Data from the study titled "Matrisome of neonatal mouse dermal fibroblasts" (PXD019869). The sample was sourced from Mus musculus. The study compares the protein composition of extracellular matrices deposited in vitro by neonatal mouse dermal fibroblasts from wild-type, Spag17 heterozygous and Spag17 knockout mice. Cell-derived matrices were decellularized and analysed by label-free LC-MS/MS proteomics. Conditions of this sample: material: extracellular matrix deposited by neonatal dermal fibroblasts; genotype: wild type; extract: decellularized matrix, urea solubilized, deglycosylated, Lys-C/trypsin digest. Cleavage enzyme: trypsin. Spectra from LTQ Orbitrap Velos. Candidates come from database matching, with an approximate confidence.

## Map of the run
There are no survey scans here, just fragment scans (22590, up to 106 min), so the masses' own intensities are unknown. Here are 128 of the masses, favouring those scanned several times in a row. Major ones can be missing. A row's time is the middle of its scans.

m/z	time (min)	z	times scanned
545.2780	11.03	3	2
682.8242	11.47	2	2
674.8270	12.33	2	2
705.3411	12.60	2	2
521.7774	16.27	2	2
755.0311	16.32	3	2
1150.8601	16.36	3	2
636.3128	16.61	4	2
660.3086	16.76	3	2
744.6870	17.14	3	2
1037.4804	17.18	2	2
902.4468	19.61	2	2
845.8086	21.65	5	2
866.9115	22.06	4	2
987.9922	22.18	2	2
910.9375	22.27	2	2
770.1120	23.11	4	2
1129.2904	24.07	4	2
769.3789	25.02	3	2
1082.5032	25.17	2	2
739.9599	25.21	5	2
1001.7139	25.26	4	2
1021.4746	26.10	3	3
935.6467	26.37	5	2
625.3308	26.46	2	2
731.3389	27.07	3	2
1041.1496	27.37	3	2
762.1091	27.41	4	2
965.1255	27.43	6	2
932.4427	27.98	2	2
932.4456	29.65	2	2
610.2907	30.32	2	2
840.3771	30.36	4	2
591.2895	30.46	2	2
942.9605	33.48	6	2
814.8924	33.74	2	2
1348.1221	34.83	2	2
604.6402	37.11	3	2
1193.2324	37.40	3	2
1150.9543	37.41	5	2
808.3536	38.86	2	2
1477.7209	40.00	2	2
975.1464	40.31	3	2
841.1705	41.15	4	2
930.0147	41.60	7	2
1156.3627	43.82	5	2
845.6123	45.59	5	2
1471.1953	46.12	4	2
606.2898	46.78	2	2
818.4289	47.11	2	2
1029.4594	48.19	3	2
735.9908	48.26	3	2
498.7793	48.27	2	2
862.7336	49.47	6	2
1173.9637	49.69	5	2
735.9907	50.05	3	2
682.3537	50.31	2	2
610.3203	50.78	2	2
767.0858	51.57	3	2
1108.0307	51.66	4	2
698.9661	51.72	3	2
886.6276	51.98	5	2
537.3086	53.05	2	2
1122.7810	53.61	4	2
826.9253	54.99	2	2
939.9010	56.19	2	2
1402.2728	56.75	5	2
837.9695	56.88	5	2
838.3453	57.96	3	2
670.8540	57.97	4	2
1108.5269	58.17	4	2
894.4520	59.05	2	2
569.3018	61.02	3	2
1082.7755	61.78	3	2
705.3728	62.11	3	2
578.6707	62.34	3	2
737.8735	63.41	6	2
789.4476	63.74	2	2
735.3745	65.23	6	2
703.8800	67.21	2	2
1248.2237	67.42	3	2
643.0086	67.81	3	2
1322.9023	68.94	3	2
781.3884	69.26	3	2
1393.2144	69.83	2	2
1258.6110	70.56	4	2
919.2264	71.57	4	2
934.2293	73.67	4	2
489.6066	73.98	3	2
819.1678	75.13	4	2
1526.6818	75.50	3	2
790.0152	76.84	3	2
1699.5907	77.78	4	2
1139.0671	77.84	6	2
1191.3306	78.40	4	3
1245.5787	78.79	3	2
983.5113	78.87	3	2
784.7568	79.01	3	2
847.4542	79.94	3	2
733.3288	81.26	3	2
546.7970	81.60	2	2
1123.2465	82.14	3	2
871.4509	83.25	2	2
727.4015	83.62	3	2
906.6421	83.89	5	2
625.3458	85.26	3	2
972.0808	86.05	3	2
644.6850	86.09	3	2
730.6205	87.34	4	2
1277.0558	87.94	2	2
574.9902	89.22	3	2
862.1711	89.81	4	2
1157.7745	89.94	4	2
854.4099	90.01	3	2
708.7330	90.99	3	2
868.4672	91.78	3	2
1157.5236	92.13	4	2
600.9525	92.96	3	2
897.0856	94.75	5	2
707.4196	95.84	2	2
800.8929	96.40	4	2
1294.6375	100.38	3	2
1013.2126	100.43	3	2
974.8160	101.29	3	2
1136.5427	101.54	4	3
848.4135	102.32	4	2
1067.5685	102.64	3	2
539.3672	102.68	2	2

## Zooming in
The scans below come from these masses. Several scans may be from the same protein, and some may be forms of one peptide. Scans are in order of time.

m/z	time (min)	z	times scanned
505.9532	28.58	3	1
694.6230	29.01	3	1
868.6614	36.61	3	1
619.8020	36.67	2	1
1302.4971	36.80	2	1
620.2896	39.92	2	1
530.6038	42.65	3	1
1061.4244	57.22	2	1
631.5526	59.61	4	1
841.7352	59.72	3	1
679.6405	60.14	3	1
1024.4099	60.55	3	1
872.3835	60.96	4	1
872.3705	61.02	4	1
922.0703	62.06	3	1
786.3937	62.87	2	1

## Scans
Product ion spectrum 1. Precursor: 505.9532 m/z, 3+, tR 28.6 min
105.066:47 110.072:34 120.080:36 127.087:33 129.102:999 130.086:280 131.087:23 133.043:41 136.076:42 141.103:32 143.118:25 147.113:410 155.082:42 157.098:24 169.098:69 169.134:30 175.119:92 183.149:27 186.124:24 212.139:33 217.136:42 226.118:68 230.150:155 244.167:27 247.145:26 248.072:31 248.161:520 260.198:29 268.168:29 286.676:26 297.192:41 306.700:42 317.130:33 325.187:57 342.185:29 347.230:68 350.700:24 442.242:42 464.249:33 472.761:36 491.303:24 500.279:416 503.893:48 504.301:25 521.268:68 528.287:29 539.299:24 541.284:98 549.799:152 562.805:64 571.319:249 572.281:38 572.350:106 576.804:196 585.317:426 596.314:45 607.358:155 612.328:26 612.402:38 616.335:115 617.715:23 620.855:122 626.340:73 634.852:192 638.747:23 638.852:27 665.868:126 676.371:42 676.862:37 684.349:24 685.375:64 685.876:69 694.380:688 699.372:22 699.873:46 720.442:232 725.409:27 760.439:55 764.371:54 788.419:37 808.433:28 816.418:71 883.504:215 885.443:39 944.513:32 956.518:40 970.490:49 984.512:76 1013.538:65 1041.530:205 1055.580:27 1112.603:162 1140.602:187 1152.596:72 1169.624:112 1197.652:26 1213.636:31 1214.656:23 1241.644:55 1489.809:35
Assignment: KGVC[+57.0215]VRPFPGAVTK (prob. 0.99)
Source protein: Fibrillin-2 (Fbn2, Q61555)
Assigned peaks: 120.080 is imm F, 127.087 is int PG-CO, 129.102 is y1-H2O+, 130.086 is y1-NH3+, 133.043 is imm C(cam), 147.113 is y1+, 155.082 is int PG, 157.098 is int GV, 169.098 is b2-NH3+, 186.124 is b2+, 226.118 is int PGA, 230.150 is y2-H2O+, 248.161 is y2+, 268.168 is b3-NH3+, 286.676 is y6++, 317.130 is int GVC[+57.0215], 325.187 is int PGAV, 342.185 is b6-NH3++, 347.230 is y3+, 350.700 is b6++, 464.249 is b8-NH3++, 472.761 is b8++, 500.279 is prec-NH3+++, 541.284 is b10-NH3++, 549.799 is b10++, 576.804 is b11-NH3++, 585.317 is b11++, 616.335 is y11++, 626.340 is b12-NH3++, 634.852 is b12++, 665.868 is y12++, 676.371 is b13-H2O++, 676.862 is b13-NH3++, 685.375 is b13++, 685.876 is b13++ 13C, 694.380 is y13++, 944.513 is b8+, 1152.596 is b11-NH3+, 1169.624 is b11+

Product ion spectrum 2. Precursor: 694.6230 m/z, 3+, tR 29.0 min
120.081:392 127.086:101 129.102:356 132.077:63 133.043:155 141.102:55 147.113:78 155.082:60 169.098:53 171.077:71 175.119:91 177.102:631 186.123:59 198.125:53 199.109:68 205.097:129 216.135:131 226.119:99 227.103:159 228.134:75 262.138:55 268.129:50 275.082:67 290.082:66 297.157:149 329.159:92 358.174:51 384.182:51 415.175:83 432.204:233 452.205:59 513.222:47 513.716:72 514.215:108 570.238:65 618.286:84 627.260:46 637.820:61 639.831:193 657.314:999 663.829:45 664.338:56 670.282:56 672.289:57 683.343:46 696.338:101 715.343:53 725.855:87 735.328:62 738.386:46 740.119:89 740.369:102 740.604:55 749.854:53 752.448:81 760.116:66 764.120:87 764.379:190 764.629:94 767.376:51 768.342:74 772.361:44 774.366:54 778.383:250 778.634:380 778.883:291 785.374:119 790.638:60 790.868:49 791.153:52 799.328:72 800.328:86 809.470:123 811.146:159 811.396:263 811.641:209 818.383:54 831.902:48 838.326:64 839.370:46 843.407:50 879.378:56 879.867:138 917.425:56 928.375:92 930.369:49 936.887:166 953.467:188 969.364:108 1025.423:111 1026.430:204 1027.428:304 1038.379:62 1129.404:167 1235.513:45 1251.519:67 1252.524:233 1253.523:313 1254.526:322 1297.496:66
Assignment: AWGHPC[+57.0215]EMC[+57.0215]PAQPQPC[+57.0215]R (prob. 0.99)
Source protein: Fibrillin-2 (Fbn2, Q61555)
Assigned peaks: 133.043 is imm C(cam), 175.119 is y1+, 329.159 is y5++, 415.175 is y3-NH3+, 432.204 is y3+, 452.205 is b4+, 657.314 is y5+, 768.342 is y6-NH3+, 785.374 is y6+, 838.326 is b7+, 953.467 is y8+, 969.364 is b8+, 1129.404 is b9+, 1297.496 is b11+

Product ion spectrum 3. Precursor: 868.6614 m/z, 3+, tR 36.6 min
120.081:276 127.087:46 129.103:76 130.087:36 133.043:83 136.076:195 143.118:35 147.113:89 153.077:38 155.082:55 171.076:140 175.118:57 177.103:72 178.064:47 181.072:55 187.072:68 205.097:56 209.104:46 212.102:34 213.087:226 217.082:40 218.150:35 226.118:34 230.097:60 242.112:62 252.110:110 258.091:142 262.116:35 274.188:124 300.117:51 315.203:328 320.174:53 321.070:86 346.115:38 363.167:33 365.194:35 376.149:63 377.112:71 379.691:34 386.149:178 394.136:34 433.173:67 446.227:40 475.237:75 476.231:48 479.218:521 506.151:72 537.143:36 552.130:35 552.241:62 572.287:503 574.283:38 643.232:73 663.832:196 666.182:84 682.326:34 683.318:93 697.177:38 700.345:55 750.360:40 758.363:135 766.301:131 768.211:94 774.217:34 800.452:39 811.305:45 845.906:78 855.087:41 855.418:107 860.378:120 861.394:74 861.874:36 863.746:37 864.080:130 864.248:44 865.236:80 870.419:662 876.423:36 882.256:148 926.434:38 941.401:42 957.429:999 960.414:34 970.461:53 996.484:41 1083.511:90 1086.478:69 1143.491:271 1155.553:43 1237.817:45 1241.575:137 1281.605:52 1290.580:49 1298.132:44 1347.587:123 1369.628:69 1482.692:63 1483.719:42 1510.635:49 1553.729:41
Assignment: SEC[+57.0215]C[+57.0215]C[+57.0215]ANPDYGFGEPC[+57.0215]QPC[+57.0215]PAK (prob. 0.99)
Source protein: Fibrillin-2 (Fbn2, Q61555)
Assigned peaks: 120.081 is imm F, 129.103 is y1-H2O+, 130.087 is y1-NH3+, 133.043 is imm C(cam), 136.076 is imm Y, 147.113 is y1+, 177.103 is int GF-CO, 187.072 is int GE, 205.097 is int GF, 212.102 is int NP, 213.087 is int PD, 217.082 is b2+, 218.150 is y2+, 226.118 is int QP, 230.097 is int PC[+57.0215]-CO, 258.091 is int PC[+57.0215], 315.203 is y3+, 321.070 is int C[+57.0215]C[+57.0215], 376.149 is int PDY, 377.112 is b3+, 386.149 is int PC[+57.0215]Q, 433.173 is int PDYG, 475.237 is y4+, 479.218 is y8++, 506.151 is int C[+57.0215]C[+57.0215]AN, 537.143 is b4+, 572.287 is y5+, 643.232 is int PC[+57.0215]QPC[+57.0215], 683.318 is y6-NH3+, 697.177 is b5+, 700.345 is y6+, 768.211 is b6+, 860.378 is y7+, 861.874 is y15++, 864.248 is b7-H2O+, 865.236 is b7-NH3+, 882.256 is b7+, 957.429 is y8+, 1086.478 is y9+, 1143.491 is y10+, 1347.587 is y12+, 1510.635 is y13+

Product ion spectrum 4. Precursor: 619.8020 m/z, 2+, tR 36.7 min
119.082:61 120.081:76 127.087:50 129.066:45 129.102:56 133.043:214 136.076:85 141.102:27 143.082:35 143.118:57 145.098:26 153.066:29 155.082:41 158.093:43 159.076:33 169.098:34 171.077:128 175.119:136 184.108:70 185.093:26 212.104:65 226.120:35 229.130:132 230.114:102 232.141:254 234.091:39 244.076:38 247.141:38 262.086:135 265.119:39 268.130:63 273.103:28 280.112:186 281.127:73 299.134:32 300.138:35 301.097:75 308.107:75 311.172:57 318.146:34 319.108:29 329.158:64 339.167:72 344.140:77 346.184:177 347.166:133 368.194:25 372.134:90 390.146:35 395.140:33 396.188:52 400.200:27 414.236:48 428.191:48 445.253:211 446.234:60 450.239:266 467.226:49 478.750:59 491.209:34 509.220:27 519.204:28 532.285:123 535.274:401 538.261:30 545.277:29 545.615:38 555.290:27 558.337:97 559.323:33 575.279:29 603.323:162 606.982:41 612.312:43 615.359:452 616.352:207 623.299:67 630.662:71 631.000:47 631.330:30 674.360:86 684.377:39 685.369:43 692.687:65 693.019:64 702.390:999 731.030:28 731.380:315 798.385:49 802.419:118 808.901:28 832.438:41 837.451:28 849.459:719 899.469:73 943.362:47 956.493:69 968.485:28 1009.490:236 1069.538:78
Assignment: AGTC[+57.0215]FSGLVNGR (prob. 0.99)
Source protein: Fibrillin-2 (Fbn2, Q61555)
Assigned peaks: 120.081 is imm F, 129.066 is b2+, 133.043 is imm C(cam), 158.093 is y1-NH3+, 159.076 is int GT, 175.119 is y1+, 212.104 is b3-H2O+, 230.114 is b3+, 232.141 is y2+, 234.091 is int TC[+57.0215]-CO, 244.076 is int TC[+57.0215]-H2O, 262.086 is int TC[+57.0215], 280.112 is int C[+57.0215]F-CO, 301.097 is int GTC[+57.0215]-H2O, 308.107 is int C[+57.0215]F, 319.108 is int GTC[+57.0215], 329.158 is y3-NH3+, 346.184 is y3+, 372.134 is b4-H2O+, 390.146 is b4+, 395.140 is int C[+57.0215]FS, 445.253 is y4+, 519.204 is b5-H2O+, 558.337 is y5+, 575.279 is y11-H2O++, 615.359 is y6+, 684.377 is y7-H2O+, 685.369 is y7-NH3+, 702.390 is y7+, 832.438 is y8-NH3+, 849.459 is y8+, 1009.490 is y9+

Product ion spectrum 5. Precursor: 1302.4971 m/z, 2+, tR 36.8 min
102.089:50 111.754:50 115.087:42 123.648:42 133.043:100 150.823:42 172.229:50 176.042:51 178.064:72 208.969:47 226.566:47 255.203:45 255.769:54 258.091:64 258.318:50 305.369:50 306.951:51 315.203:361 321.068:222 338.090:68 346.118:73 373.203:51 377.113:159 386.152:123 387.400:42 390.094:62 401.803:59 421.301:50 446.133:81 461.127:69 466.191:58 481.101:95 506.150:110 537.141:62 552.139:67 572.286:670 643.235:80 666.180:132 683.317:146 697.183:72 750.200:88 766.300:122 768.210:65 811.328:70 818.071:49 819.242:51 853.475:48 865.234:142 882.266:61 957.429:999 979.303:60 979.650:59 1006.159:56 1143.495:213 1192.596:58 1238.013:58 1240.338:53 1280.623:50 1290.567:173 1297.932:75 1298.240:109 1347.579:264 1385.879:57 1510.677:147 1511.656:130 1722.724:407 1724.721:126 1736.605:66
Same neutral mass as scan 3, in a different charge state and at about the same time. Recurring here: that scan's b5+, b6+, b7+, y3+, y5+, y8+, y10+ and y12+.
Assignment: SEC[+57.0215]C[+57.0215]C[+57.0215]ANPDYGFGEPC[+57.0215]QPC[+57.0215]PAK (prob. 0.99)
Source protein: Fibrillin-2 (Fbn2, Q61555)
Assigned peaks: 133.043 is imm C(cam), 258.091 is int PC[+57.0215], 315.203 is y3+, 321.068 is int C[+57.0215]C[+57.0215], 346.118 is int C[+57.0215]AN, 377.113 is b3+, 386.152 is int PC[+57.0215]Q, 481.101 is int C[+57.0215]C[+57.0215]C[+57.0215], 506.150 is int C[+57.0215]C[+57.0215]AN, 537.141 is b4+, 552.139 is int C[+57.0215]C[+57.0215]C[+57.0215]A, 572.286 is y5+, 643.235 is int PC[+57.0215]QPC[+57.0215], 683.317 is y6-NH3+, 697.183 is b5+, 750.200 is b6-H2O+, 768.210 is b6+, 865.234 is b7-NH3+, 882.266 is b7+, 957.429 is y8+, 979.303 is b8+, 1143.495 is y10+, 1290.567 is y11+, 1347.579 is y12+, 1722.724 is y15+

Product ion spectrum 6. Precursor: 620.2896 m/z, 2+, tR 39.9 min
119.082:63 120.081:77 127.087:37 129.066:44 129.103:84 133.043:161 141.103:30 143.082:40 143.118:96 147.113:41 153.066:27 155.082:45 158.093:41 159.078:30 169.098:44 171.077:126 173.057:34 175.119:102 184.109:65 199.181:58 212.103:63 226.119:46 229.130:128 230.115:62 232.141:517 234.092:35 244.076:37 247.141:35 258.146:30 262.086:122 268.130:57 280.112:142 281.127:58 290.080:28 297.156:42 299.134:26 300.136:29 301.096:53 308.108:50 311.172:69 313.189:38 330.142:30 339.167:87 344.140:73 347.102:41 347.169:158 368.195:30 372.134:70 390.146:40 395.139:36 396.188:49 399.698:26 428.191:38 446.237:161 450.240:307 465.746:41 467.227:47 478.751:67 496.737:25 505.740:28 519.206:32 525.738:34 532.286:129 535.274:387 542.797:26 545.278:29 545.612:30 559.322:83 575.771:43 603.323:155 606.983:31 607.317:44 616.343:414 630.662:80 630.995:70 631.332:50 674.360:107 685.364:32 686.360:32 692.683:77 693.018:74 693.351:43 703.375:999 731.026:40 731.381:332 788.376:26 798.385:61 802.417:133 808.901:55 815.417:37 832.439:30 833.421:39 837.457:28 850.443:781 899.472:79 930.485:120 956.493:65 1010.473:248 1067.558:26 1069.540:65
Compared with scan 4, this peptide measures about 0.98 Da heavier. The peaks in common include scan 4's b2+, b3+, b4+, y1+ and y2+. Moved by the same mass: that scan's y3+ to 347.169, y4+ to 446.237, y5+ to 559.322, y6+ to 616.343, y7+ to 703.375.
Assignment: AGTC[+57.0215]FSGLVN[+0.9840]GR (prob. 0.99)
Source protein: Fibrillin-2 (Fbn2, Q61555)
Assigned peaks: 120.081 is imm F, 129.066 is b2+, 133.043 is imm C(cam), 158.093 is y1-NH3+, 159.078 is int GT, 173.057 is int N[+0.9840]G, 175.119 is y1+, 212.103 is b3-H2O+, 230.115 is b3+, 232.141 is y2+, 234.092 is int TC[+57.0215]-CO, 244.076 is int TC[+57.0215]-H2O, 258.146 is int SGL, 262.086 is int TC[+57.0215], 280.112 is int C[+57.0215]F-CO, 308.108 is int C[+57.0215]F, 330.142 is y3-NH3+, 347.169 is y3+, 372.134 is b4-H2O+, 390.146 is b4+, 395.139 is int C[+57.0215]FS, 446.237 is y4+, 496.737 is y9-H2O++, 505.740 is y9++, 519.206 is b5-H2O+, 559.322 is y5+, 575.771 is y11-H2O++, 616.343 is y6+, 685.364 is y7-H2O+, 703.375 is y7+, 832.439 is y8-H2O+, 833.421 is y8-NH3+, 850.443 is y8+, 1010.473 is y9+

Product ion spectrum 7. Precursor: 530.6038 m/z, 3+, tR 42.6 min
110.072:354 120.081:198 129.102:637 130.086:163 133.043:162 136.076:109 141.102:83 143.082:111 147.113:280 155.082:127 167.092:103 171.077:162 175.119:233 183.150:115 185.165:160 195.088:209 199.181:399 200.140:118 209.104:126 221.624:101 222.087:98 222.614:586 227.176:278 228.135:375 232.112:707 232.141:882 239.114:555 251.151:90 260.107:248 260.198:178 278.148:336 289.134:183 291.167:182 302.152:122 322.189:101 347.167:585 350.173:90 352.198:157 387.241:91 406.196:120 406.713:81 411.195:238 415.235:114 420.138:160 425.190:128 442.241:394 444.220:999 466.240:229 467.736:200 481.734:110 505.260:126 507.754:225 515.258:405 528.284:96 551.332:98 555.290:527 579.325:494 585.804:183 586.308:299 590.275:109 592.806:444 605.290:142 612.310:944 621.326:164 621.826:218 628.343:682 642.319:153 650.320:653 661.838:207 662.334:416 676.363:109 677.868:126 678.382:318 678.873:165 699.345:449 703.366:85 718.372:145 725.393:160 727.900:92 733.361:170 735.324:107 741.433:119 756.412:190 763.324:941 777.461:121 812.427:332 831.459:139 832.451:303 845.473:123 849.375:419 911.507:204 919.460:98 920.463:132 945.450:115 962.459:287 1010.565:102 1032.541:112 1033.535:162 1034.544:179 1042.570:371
Assignment: C[+57.0215]VC[+57.0215]KPGFILAPN[+0.9840]GR (prob. 0.99)
Source protein: Fibrillin-2 (Fbn2, Q61555)
Assigned peaks: 120.081 is imm F, 133.043 is a1+, 175.119 is y1+, 222.614 is y4++, 232.112 is a2+, 232.141 is y2+, 260.107 is b2+, 302.152 is int PGF, 347.167 is y3+, 415.235 is int PGFI, 420.138 is b3+, 425.190 is b7++, 444.220 is y4+, 481.734 is b8++, 515.258 is y5+, 628.343 is y6+, 699.345 is b13-H2O++, 741.433 is y7+, 849.375 is b7+, 962.459 is b8+, 1042.570 is y10+

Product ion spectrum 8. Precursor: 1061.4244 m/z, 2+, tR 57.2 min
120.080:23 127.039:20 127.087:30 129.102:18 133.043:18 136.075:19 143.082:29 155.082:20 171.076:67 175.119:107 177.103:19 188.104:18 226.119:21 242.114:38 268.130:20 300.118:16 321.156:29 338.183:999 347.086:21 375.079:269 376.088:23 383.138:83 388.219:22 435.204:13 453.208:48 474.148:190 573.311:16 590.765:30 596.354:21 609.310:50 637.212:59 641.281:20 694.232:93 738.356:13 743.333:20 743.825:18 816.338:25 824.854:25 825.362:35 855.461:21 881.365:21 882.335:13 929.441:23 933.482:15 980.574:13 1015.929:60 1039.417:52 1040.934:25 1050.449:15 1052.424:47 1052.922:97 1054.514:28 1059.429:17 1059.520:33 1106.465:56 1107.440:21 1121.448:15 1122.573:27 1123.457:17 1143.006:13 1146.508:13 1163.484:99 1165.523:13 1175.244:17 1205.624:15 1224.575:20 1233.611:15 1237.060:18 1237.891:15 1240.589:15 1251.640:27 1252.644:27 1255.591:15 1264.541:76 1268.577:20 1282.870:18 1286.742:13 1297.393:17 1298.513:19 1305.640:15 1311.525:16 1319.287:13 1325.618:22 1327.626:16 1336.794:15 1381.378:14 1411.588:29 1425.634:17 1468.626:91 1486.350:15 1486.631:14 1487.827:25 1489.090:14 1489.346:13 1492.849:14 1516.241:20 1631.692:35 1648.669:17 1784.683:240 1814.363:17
Assignment: no peptide assigned

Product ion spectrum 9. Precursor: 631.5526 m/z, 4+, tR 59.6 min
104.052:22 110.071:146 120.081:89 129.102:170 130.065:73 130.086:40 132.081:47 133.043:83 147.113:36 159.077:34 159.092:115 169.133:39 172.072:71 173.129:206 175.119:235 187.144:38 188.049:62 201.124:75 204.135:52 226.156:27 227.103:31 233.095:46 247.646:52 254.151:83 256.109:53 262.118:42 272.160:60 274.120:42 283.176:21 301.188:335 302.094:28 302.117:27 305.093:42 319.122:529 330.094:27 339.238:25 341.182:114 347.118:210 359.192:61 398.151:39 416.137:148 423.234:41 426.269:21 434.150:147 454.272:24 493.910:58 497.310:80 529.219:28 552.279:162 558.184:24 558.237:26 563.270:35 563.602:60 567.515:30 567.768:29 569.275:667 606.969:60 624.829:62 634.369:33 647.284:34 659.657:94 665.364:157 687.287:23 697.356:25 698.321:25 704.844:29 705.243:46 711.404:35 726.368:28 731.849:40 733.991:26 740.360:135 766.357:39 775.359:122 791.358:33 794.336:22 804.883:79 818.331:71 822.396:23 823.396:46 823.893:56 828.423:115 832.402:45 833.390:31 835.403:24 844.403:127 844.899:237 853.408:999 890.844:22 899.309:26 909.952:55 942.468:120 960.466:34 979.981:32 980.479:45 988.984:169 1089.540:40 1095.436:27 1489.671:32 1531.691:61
Assignment: C[+57.0215]WSIGTIPEAC[+57.0215]PVRGSEEYRR (prob. 0.99)
Source protein: Fibrillin-2 (Fbn2, Q61555)
Assigned peaks: 133.043 is a1+, 159.077 is int GT, 159.092 is imm W, 173.129 is int SI-CO, 175.119 is y1+, 201.124 is int SI, 227.103 is int PE, 247.646 is y3++, 254.151 is int IGT-H2O, 256.109 is int WS-H2O, 272.160 is int IGT, 274.120 is int WS, 319.122 is a2+, 347.118 is b2+, 359.192 is int SIGT, 416.137 is b3-H2O+, 434.150 is b3+, 493.910 is y12+++, 529.219 is b4-H2O+, 569.275 is y14+++, 606.969 is y15+++, 624.829 is y10++, 659.657 is y17+++, 687.287 is b6-H2O+, 697.356 is y18+++, 704.844 is y11++, 726.368 is y19+++, 731.849 is y12-NH3++, 740.360 is y12++, 804.883 is y13++, 844.403 is y14-H2O++, 844.899 is y14-NH3++, 853.408 is y14++, 909.952 is y15++, 960.466 is y16++, 979.981 is y17-H2O++, 980.479 is y17-NH3++, 988.984 is y17++
Looks chimeric with: MEHC[+57.0215]FLKWDEDEC[+57.0215]IHPVPGK, 4+, precursor 632.54. Ions: 147.113 is y1+, 204.135 is y2+, 301.188 is y3+, 398.151 is b3+, 497.310 is y5+, 558.184 is b4+, 634.369 is y6+, 818.331 is b6+

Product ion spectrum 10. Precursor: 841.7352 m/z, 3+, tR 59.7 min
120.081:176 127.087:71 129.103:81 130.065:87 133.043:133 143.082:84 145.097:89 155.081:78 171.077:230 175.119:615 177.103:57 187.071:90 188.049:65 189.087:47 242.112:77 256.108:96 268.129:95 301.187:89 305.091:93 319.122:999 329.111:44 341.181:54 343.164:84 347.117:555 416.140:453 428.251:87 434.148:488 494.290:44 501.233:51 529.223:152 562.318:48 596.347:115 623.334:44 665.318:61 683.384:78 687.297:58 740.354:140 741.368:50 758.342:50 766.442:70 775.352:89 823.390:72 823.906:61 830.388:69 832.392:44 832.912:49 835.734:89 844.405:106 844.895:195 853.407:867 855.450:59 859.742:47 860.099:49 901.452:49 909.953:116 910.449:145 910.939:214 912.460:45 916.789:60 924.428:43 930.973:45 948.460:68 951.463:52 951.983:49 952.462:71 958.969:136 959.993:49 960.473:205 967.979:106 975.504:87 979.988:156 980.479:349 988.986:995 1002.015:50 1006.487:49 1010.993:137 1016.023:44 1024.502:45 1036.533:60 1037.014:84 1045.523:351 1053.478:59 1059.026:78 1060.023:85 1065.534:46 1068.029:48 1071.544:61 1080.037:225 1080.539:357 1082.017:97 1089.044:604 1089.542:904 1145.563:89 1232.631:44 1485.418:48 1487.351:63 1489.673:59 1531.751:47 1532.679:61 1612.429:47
Same neutral mass as scan 9, in a different charge state and at about the same time. Shared peaks include scan 9's b2+, b3+, y1+, y12++, y14++, y15++, y16++ and y17++.
Assignment: C[+57.0215]WSIGTIPEAC[+57.0215]PVRGSEEYRR (prob. 0.99)
Source protein: Fibrillin-2 (Fbn2, Q61555)
Assigned peaks: 133.043 is a1+, 175.119 is y1+, 319.122 is a2+, 329.111 is b2-H2O+, 347.117 is b2+, 416.140 is b3-H2O+, 434.148 is b3+, 494.290 is y3+, 529.223 is b4-H2O+, 623.334 is y4+, 687.297 is b6-H2O+, 740.354 is y12++, 835.734 is prec-H2O+++, 844.405 is y14-H2O++, 844.895 is y14-NH3++, 853.407 is y14++, 909.953 is y15++, 910.449 is y15++ 13C, 951.463 is y16-H2O++, 960.473 is y16++, 979.988 is y17-H2O++, 980.479 is y17-NH3++, 988.986 is y17++, 1036.533 is y18-H2O++, 1037.014 is y18-NH3++, 1045.523 is y18++, 1080.037 is y19-H2O++, 1080.539 is y19-NH3++, 1089.044 is y19++, 1089.542 is y19++ 13C

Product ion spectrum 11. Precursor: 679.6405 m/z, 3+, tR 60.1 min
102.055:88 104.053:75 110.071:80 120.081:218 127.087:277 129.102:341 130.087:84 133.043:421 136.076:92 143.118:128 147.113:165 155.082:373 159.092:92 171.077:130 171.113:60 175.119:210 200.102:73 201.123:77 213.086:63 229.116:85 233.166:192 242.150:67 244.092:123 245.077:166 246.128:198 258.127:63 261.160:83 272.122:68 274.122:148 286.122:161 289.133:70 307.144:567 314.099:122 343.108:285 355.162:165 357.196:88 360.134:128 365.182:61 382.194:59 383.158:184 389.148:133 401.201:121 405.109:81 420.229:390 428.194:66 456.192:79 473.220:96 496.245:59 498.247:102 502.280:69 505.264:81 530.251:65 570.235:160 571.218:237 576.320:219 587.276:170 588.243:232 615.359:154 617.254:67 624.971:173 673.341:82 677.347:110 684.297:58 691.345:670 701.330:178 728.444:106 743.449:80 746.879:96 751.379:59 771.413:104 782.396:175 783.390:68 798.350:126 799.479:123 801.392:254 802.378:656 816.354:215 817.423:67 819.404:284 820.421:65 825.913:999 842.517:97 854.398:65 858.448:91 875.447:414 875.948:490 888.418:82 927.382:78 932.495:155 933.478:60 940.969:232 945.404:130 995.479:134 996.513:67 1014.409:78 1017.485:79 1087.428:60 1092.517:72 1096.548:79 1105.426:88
Assignment: QAC[+57.0215]IDIDEC[+57.0215]IQN[+0.9840]GVLC[+57.0215]K (prob. 0.99)
Source protein: Fibrillin-2 (Fbn2, Q61555)
Assigned peaks: 102.055 is imm E, 129.102 is y1-H2O+, 130.087 is y1-NH3+, 133.043 is imm C(cam), 147.113 is y1+, 200.102 is b2+, 272.122 is int N[+0.9840]GV, 289.133 is y2-H2O+, 307.144 is y2+, 343.108 is b3-NH3+, 360.134 is b3+, 389.148 is int C[+57.0215]ID, 405.109 is int DEC[+57.0215], 420.229 is y3+, 456.192 is b4-NH3+, 473.220 is b4+, 570.235 is b5-H2O+, 571.218 is b5-NH3+, 576.320 is y5+, 588.243 is b5+, 684.297 is b6-NH3+, 691.345 is y6+, 701.330 is b6+, 798.350 is b7-H2O+, 802.378 is y7-NH3+, 816.354 is b7+, 819.404 is y7+, 927.382 is b8-H2O+, 932.495 is y8+, 945.404 is b8+, 1087.428 is b9-H2O+, 1092.517 is y9+, 1105.426 is b9+

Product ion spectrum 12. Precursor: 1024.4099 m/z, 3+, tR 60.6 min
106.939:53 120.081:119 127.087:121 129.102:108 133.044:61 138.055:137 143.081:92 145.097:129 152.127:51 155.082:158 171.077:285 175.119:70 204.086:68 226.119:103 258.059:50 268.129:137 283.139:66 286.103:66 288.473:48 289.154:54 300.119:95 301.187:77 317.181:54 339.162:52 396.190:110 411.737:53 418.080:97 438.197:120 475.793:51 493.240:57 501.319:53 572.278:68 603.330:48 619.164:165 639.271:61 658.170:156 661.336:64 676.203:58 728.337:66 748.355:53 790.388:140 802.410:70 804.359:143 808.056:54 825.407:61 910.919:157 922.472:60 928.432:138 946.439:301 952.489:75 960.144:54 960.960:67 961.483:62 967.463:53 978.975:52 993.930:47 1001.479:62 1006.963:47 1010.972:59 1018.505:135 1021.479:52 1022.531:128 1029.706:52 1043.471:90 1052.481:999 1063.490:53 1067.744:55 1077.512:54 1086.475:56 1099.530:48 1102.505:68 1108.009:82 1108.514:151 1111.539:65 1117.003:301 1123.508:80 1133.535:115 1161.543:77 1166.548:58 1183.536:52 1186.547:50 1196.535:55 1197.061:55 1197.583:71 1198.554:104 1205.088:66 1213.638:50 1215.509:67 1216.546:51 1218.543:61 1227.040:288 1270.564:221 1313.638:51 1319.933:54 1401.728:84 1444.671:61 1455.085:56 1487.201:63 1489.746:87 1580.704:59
Assignment: C[+57.0215]N[-17.0265]C[+57.0215]NSGYEPDASGRNC[+57.0215]IDIDEC[+57.0215]LVNR (prob. 0.50) or C[+57.0215]NC[+57.0215]N[-17.0265]SGYEPDASGRNC[+57.0215]IDIDEC[+57.0215]LVNR (prob. 0.20) or something else (prob. 0.30)
The fragments leave the site open.
Source protein: Fibrillin-2 (Fbn2, Q61555), if the peptide is right
Assigned peaks under the best match: 133.044 is a1+, 175.119 is y1+, 258.059 is b2+, 418.080 is b3+, 501.319 is y4+, 619.164 is b5+, 658.170 is b6-H2O+, 661.336 is y5+, 790.388 is y6+, 910.919 is y15++, 946.439 is y16++, 1001.479 is y8-NH3+, 1018.505 is y8+, 1043.471 is y18-H2O++, 1052.481 is y18++, 1108.009 is y19-H2O++, 1108.514 is y19-H2O++ 13C, 1117.003 is y19++, 1133.535 is y9+, 1198.554 is y20++, 1218.543 is y21-NH3++, 1227.040 is y21++, 1270.564 is y22++

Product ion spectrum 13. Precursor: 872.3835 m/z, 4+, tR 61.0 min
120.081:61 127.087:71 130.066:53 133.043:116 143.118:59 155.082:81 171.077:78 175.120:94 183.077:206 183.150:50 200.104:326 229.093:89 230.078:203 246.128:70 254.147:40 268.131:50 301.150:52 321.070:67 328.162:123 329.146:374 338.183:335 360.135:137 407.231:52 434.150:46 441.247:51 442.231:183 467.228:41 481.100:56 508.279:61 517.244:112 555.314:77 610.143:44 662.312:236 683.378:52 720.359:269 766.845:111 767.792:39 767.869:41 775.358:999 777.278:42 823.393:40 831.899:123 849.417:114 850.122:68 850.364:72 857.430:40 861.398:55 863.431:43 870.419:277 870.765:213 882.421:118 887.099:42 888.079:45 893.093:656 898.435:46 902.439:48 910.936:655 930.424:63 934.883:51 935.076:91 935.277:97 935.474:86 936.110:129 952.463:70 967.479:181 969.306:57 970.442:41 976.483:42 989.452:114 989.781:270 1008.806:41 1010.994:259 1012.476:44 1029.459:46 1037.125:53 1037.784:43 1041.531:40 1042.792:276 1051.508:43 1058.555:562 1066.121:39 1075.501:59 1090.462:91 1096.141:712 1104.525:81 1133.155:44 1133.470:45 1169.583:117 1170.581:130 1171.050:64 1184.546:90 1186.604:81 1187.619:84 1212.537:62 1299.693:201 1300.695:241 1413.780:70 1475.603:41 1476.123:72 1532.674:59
Assignment: AQC[+57.0215]C[+57.0215]C[+57.0215]EPGRC[+57.0215]WSIGTIPEAC[+57.0215]PVRGSEEYR picked at isotope +1 (prob. 0.99)
Source protein: Fibrillin-2 (Fbn2, Q61555)
Assigned peaks: 127.087 is int PG-CO, 133.043 is imm C(cam), 155.082 is int PG, 175.120 is y1+, 183.077 is b2-NH3+, 200.104 is b2+, 321.070 is int C[+57.0215]C[+57.0215], 338.183 is y2+, 360.135 is b3+, 434.150 is int C[+57.0215]WS, 467.228 is y3+, 481.100 is int C[+57.0215]C[+57.0215]C[+57.0215], 517.244 is y13+++, 610.143 is int C[+57.0215]C[+57.0215]C[+57.0215]E, 662.312 is y11++, 766.845 is y13-NH3++, 775.358 is y13++, 823.393 is y14-NH3++, 831.899 is y14++, 882.421 is y15++, 893.093 is y23+++, 910.936 is y16++, 935.076 is b24+++, 936.110 is y24+++, 967.479 is y17++, 989.452 is y25+++, 989.781 is y25+++ 13C, 1010.994 is y18++, 1042.792 is y26+++, 1096.141 is y27+++, 1532.674 is y13-NH3+

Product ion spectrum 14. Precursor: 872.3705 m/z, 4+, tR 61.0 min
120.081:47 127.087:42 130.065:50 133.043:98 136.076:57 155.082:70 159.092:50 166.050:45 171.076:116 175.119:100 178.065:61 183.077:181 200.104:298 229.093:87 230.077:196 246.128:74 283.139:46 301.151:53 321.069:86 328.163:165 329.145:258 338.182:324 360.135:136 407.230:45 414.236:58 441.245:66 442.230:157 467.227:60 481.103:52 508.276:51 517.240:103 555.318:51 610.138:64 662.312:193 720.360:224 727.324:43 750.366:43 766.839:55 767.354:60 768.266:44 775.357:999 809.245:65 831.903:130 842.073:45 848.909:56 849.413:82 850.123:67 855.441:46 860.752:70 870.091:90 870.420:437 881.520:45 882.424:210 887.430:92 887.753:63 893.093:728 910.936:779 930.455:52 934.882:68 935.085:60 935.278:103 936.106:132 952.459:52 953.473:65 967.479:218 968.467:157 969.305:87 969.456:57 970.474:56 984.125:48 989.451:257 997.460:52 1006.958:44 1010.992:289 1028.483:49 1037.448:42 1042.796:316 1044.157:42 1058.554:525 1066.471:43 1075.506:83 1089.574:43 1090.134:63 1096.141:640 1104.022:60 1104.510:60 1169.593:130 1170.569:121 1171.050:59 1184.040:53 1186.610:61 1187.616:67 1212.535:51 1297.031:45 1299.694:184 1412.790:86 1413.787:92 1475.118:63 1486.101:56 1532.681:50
Assignment: AQC[+57.0215]C[+57.0215]C[+57.0215]EPGRC[+57.0215]WSIGTIPEAC[+57.0215]PVRGSEEYR picked at isotope +1 (prob. 0.90)
Source protein: Fibrillin-2 (Fbn2, Q61555)
Assigned peaks: 127.087 is int PG-CO, 133.043 is imm C(cam), 136.076 is imm Y, 155.082 is int PG, 159.092 is imm W, 175.119 is y1+, 183.077 is b2-NH3+, 200.104 is b2+, 321.069 is int C[+57.0215]C[+57.0215], 338.182 is y2+, 360.135 is b3+, 467.227 is y3+, 481.103 is int C[+57.0215]C[+57.0215]C[+57.0215], 517.240 is y13+++, 662.312 is y11++, 766.839 is y13-NH3++, 768.266 is b12-NH3++, 775.357 is y13++, 809.245 is b6+, 831.903 is y14++, 860.752 is y22+++, 882.424 is y15++, 893.093 is y23+++, 910.936 is y16++, 936.106 is y24+++, 967.479 is y17++, 989.451 is y25+++, 1010.992 is y18++, 1042.796 is y26+++, 1096.141 is y27+++, 1104.022 is y19++, 1184.040 is y20++, 1532.681 is y13-NH3+

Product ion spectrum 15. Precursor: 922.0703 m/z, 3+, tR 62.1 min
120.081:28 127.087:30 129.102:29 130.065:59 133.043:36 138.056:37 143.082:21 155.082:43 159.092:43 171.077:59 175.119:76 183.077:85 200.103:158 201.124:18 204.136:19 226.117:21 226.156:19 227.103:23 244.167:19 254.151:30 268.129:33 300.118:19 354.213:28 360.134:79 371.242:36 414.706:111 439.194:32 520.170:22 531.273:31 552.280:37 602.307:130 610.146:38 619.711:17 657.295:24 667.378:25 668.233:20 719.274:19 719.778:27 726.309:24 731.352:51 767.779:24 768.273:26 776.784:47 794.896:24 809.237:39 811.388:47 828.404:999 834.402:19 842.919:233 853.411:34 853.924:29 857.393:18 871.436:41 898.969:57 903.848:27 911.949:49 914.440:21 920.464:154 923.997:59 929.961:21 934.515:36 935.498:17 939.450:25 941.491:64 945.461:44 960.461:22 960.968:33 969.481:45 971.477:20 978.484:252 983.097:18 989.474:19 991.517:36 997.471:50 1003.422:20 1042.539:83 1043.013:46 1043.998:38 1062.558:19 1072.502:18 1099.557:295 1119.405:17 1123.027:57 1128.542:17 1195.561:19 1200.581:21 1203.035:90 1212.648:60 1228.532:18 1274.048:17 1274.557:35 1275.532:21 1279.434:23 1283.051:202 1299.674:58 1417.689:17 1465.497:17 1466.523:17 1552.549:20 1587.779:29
Assignment: AQC[+57.0215]C[+57.0215]C[+57.0215]EPGRC[+57.0215]WSIGTIPEAC[+57.0215]PVR (prob. 0.99)
Source protein: Fibrillin-2 (Fbn2, Q61555)
Assigned peaks: 127.087 is int PG-CO, 133.043 is imm C(cam), 155.082 is int PG, 159.092 is imm W, 175.119 is y1+, 183.077 is b2-NH3+, 200.103 is b2+, 201.124 is int SI, 227.103 is int EP, 354.213 is y3-NH3+, 360.134 is b3+, 371.242 is y3+, 414.706 is y7++, 520.170 is b4+, 531.273 is y4+, 602.307 is y5+, 610.146 is int C[+57.0215]C[+57.0215]C[+57.0215]E, 657.295 is int PGRC[+57.0215]W, 731.352 is y6+, 767.779 is b12-H2O++, 768.273 is b12-NH3++, 776.784 is b12++, 809.237 is b6+, 811.388 is y7-NH3+, 828.404 is y7+, 903.848 is b15-NH3++, 929.961 is y16++, 941.491 is y8+, 969.481 is y17-H2O++, 978.484 is y17++, 1042.539 is y9+, 1043.013 is y18++, 1099.557 is y10+, 1119.405 is b9+, 1123.027 is y19++, 1203.035 is y20++, 1212.648 is y11+, 1274.048 is y21-H2O++, 1274.557 is y21-NH3++, 1279.434 is b10+, 1283.051 is y21++, 1299.674 is y12+, 1552.549 is b12+

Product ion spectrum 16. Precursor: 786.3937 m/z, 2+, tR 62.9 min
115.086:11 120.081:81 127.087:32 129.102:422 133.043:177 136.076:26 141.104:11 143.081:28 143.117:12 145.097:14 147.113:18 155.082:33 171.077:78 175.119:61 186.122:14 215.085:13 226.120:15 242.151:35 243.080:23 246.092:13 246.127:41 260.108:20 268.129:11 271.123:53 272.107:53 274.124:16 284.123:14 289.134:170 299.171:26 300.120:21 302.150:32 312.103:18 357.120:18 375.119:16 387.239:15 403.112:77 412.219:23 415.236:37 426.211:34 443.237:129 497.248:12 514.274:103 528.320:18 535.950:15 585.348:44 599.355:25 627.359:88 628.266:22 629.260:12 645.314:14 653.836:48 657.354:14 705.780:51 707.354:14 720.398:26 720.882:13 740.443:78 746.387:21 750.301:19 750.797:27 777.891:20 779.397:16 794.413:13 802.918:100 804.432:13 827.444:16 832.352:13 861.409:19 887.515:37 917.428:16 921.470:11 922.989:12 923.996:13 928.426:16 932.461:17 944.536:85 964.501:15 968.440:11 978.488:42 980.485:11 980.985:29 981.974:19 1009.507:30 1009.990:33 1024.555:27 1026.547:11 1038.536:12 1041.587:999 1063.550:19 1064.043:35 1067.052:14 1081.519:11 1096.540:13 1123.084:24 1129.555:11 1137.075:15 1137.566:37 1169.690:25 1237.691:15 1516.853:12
Assignment: C[+39.9949]VC[+57.0215]KPGFILAPNGR (prob. 0.75) or something else (prob. 0.25)
Source protein: Fibrillin-2 (Fbn2, Q61555), if the peptide is right
Assigned peaks: 120.081 is imm F, 127.087 is int PG-CO, 133.043 is imm C(cam), 155.082 is int PG, 175.119 is y1+, 215.085 is a2+, 243.080 is b2+, 260.108 is int VC[+57.0215], 289.134 is int C[+57.0215]K, 302.150 is int PGF, 375.119 is a3+, 403.112 is b3+, 415.236 is int PGFI, 426.211 is y4-NH3+, 443.237 is y4+, 497.248 is y5-NH3+, 514.274 is y5+, 528.320 is int PGFIL, 585.348 is y11++, 599.355 is int PGFILA, 627.359 is y6+, 628.266 is b5+, 740.443 is y7+, 777.891 is prec-NH3++, 832.352 is b7+, 887.515 is y8+, 944.536 is y9+, 1024.555 is y10-NH3+, 1041.587 is y10+, 1129.555 is b10+, 1169.690 is y11+

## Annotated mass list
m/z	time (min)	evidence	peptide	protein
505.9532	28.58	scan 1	KGVC[+57.0215]VRPFPGAVTK	Fbn2
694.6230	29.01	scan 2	AWGHPC[+57.0215]EMC[+57.0215]PAQPQPC[+57.0215]R	Fbn2
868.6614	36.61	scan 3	SEC[+57.0215]C[+57.0215]C[+57.0215]ANPDYGFGEPC[+57.0215]QPC[+57.0215]PAK	Fbn2
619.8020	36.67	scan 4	AGTC[+57.0215]FSGLVNGR	Fbn2
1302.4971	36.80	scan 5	SEC[+57.0215]C[+57.0215]C[+57.0215]ANPDYGFGEPC[+57.0215]QPC[+57.0215]PAK	Fbn2
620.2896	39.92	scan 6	AGTC[+57.0215]FSGLVN[+0.9840]GR	Fbn2
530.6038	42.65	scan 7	C[+57.0215]VC[+57.0215]KPGFILAPN[+0.9840]GR	Fbn2
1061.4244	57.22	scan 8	not assigned	-
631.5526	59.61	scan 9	C[+57.0215]WSIGTIPEAC[+57.0215]PVRGSEEYRR	Fbn2
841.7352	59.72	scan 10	C[+57.0215]WSIGTIPEAC[+57.0215]PVRGSEEYRR	Fbn2
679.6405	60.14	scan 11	QAC[+57.0215]IDIDEC[+57.0215]IQN[+0.9840]GVLC[+57.0215]K	Fbn2
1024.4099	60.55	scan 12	C[+57.0215]N[-17.0265]C[+57.0215]NSGYEPDASGRNC[+57.0215]IDIDEC[+57.0215]LVNR (uncertain)	Fbn2, if the peptide is right
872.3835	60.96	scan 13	AQC[+57.0215]C[+57.0215]C[+57.0215]EPGRC[+57.0215]WSIGTIPEAC[+57.0215]PVRGSEEYR picked at isotope +1	Fbn2
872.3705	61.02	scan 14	AQC[+57.0215]C[+57.0215]C[+57.0215]EPGRC[+57.0215]WSIGTIPEAC[+57.0215]PVRGSEEYR picked at isotope +1	Fbn2
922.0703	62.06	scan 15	AQC[+57.0215]C[+57.0215]C[+57.0215]EPGRC[+57.0215]WSIGTIPEAC[+57.0215]PVR	Fbn2
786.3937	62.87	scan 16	C[+39.9949]VC[+57.0215]KPGFILAPNGR (uncertain)	Fbn2, if the peptide is right

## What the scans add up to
- Scans 1, 2, 3, 4, 5, 6, 7, 9, 10, 11, 13, 14 and 15: 9 peptides of Fibrillin-2 (Fbn2, Q61555). These scans cover residues 246-262, 363-374, 386-415, 564-580, 634-647 and 705-740 of its 2907 residues. Scans 12 and 16 may belong here too.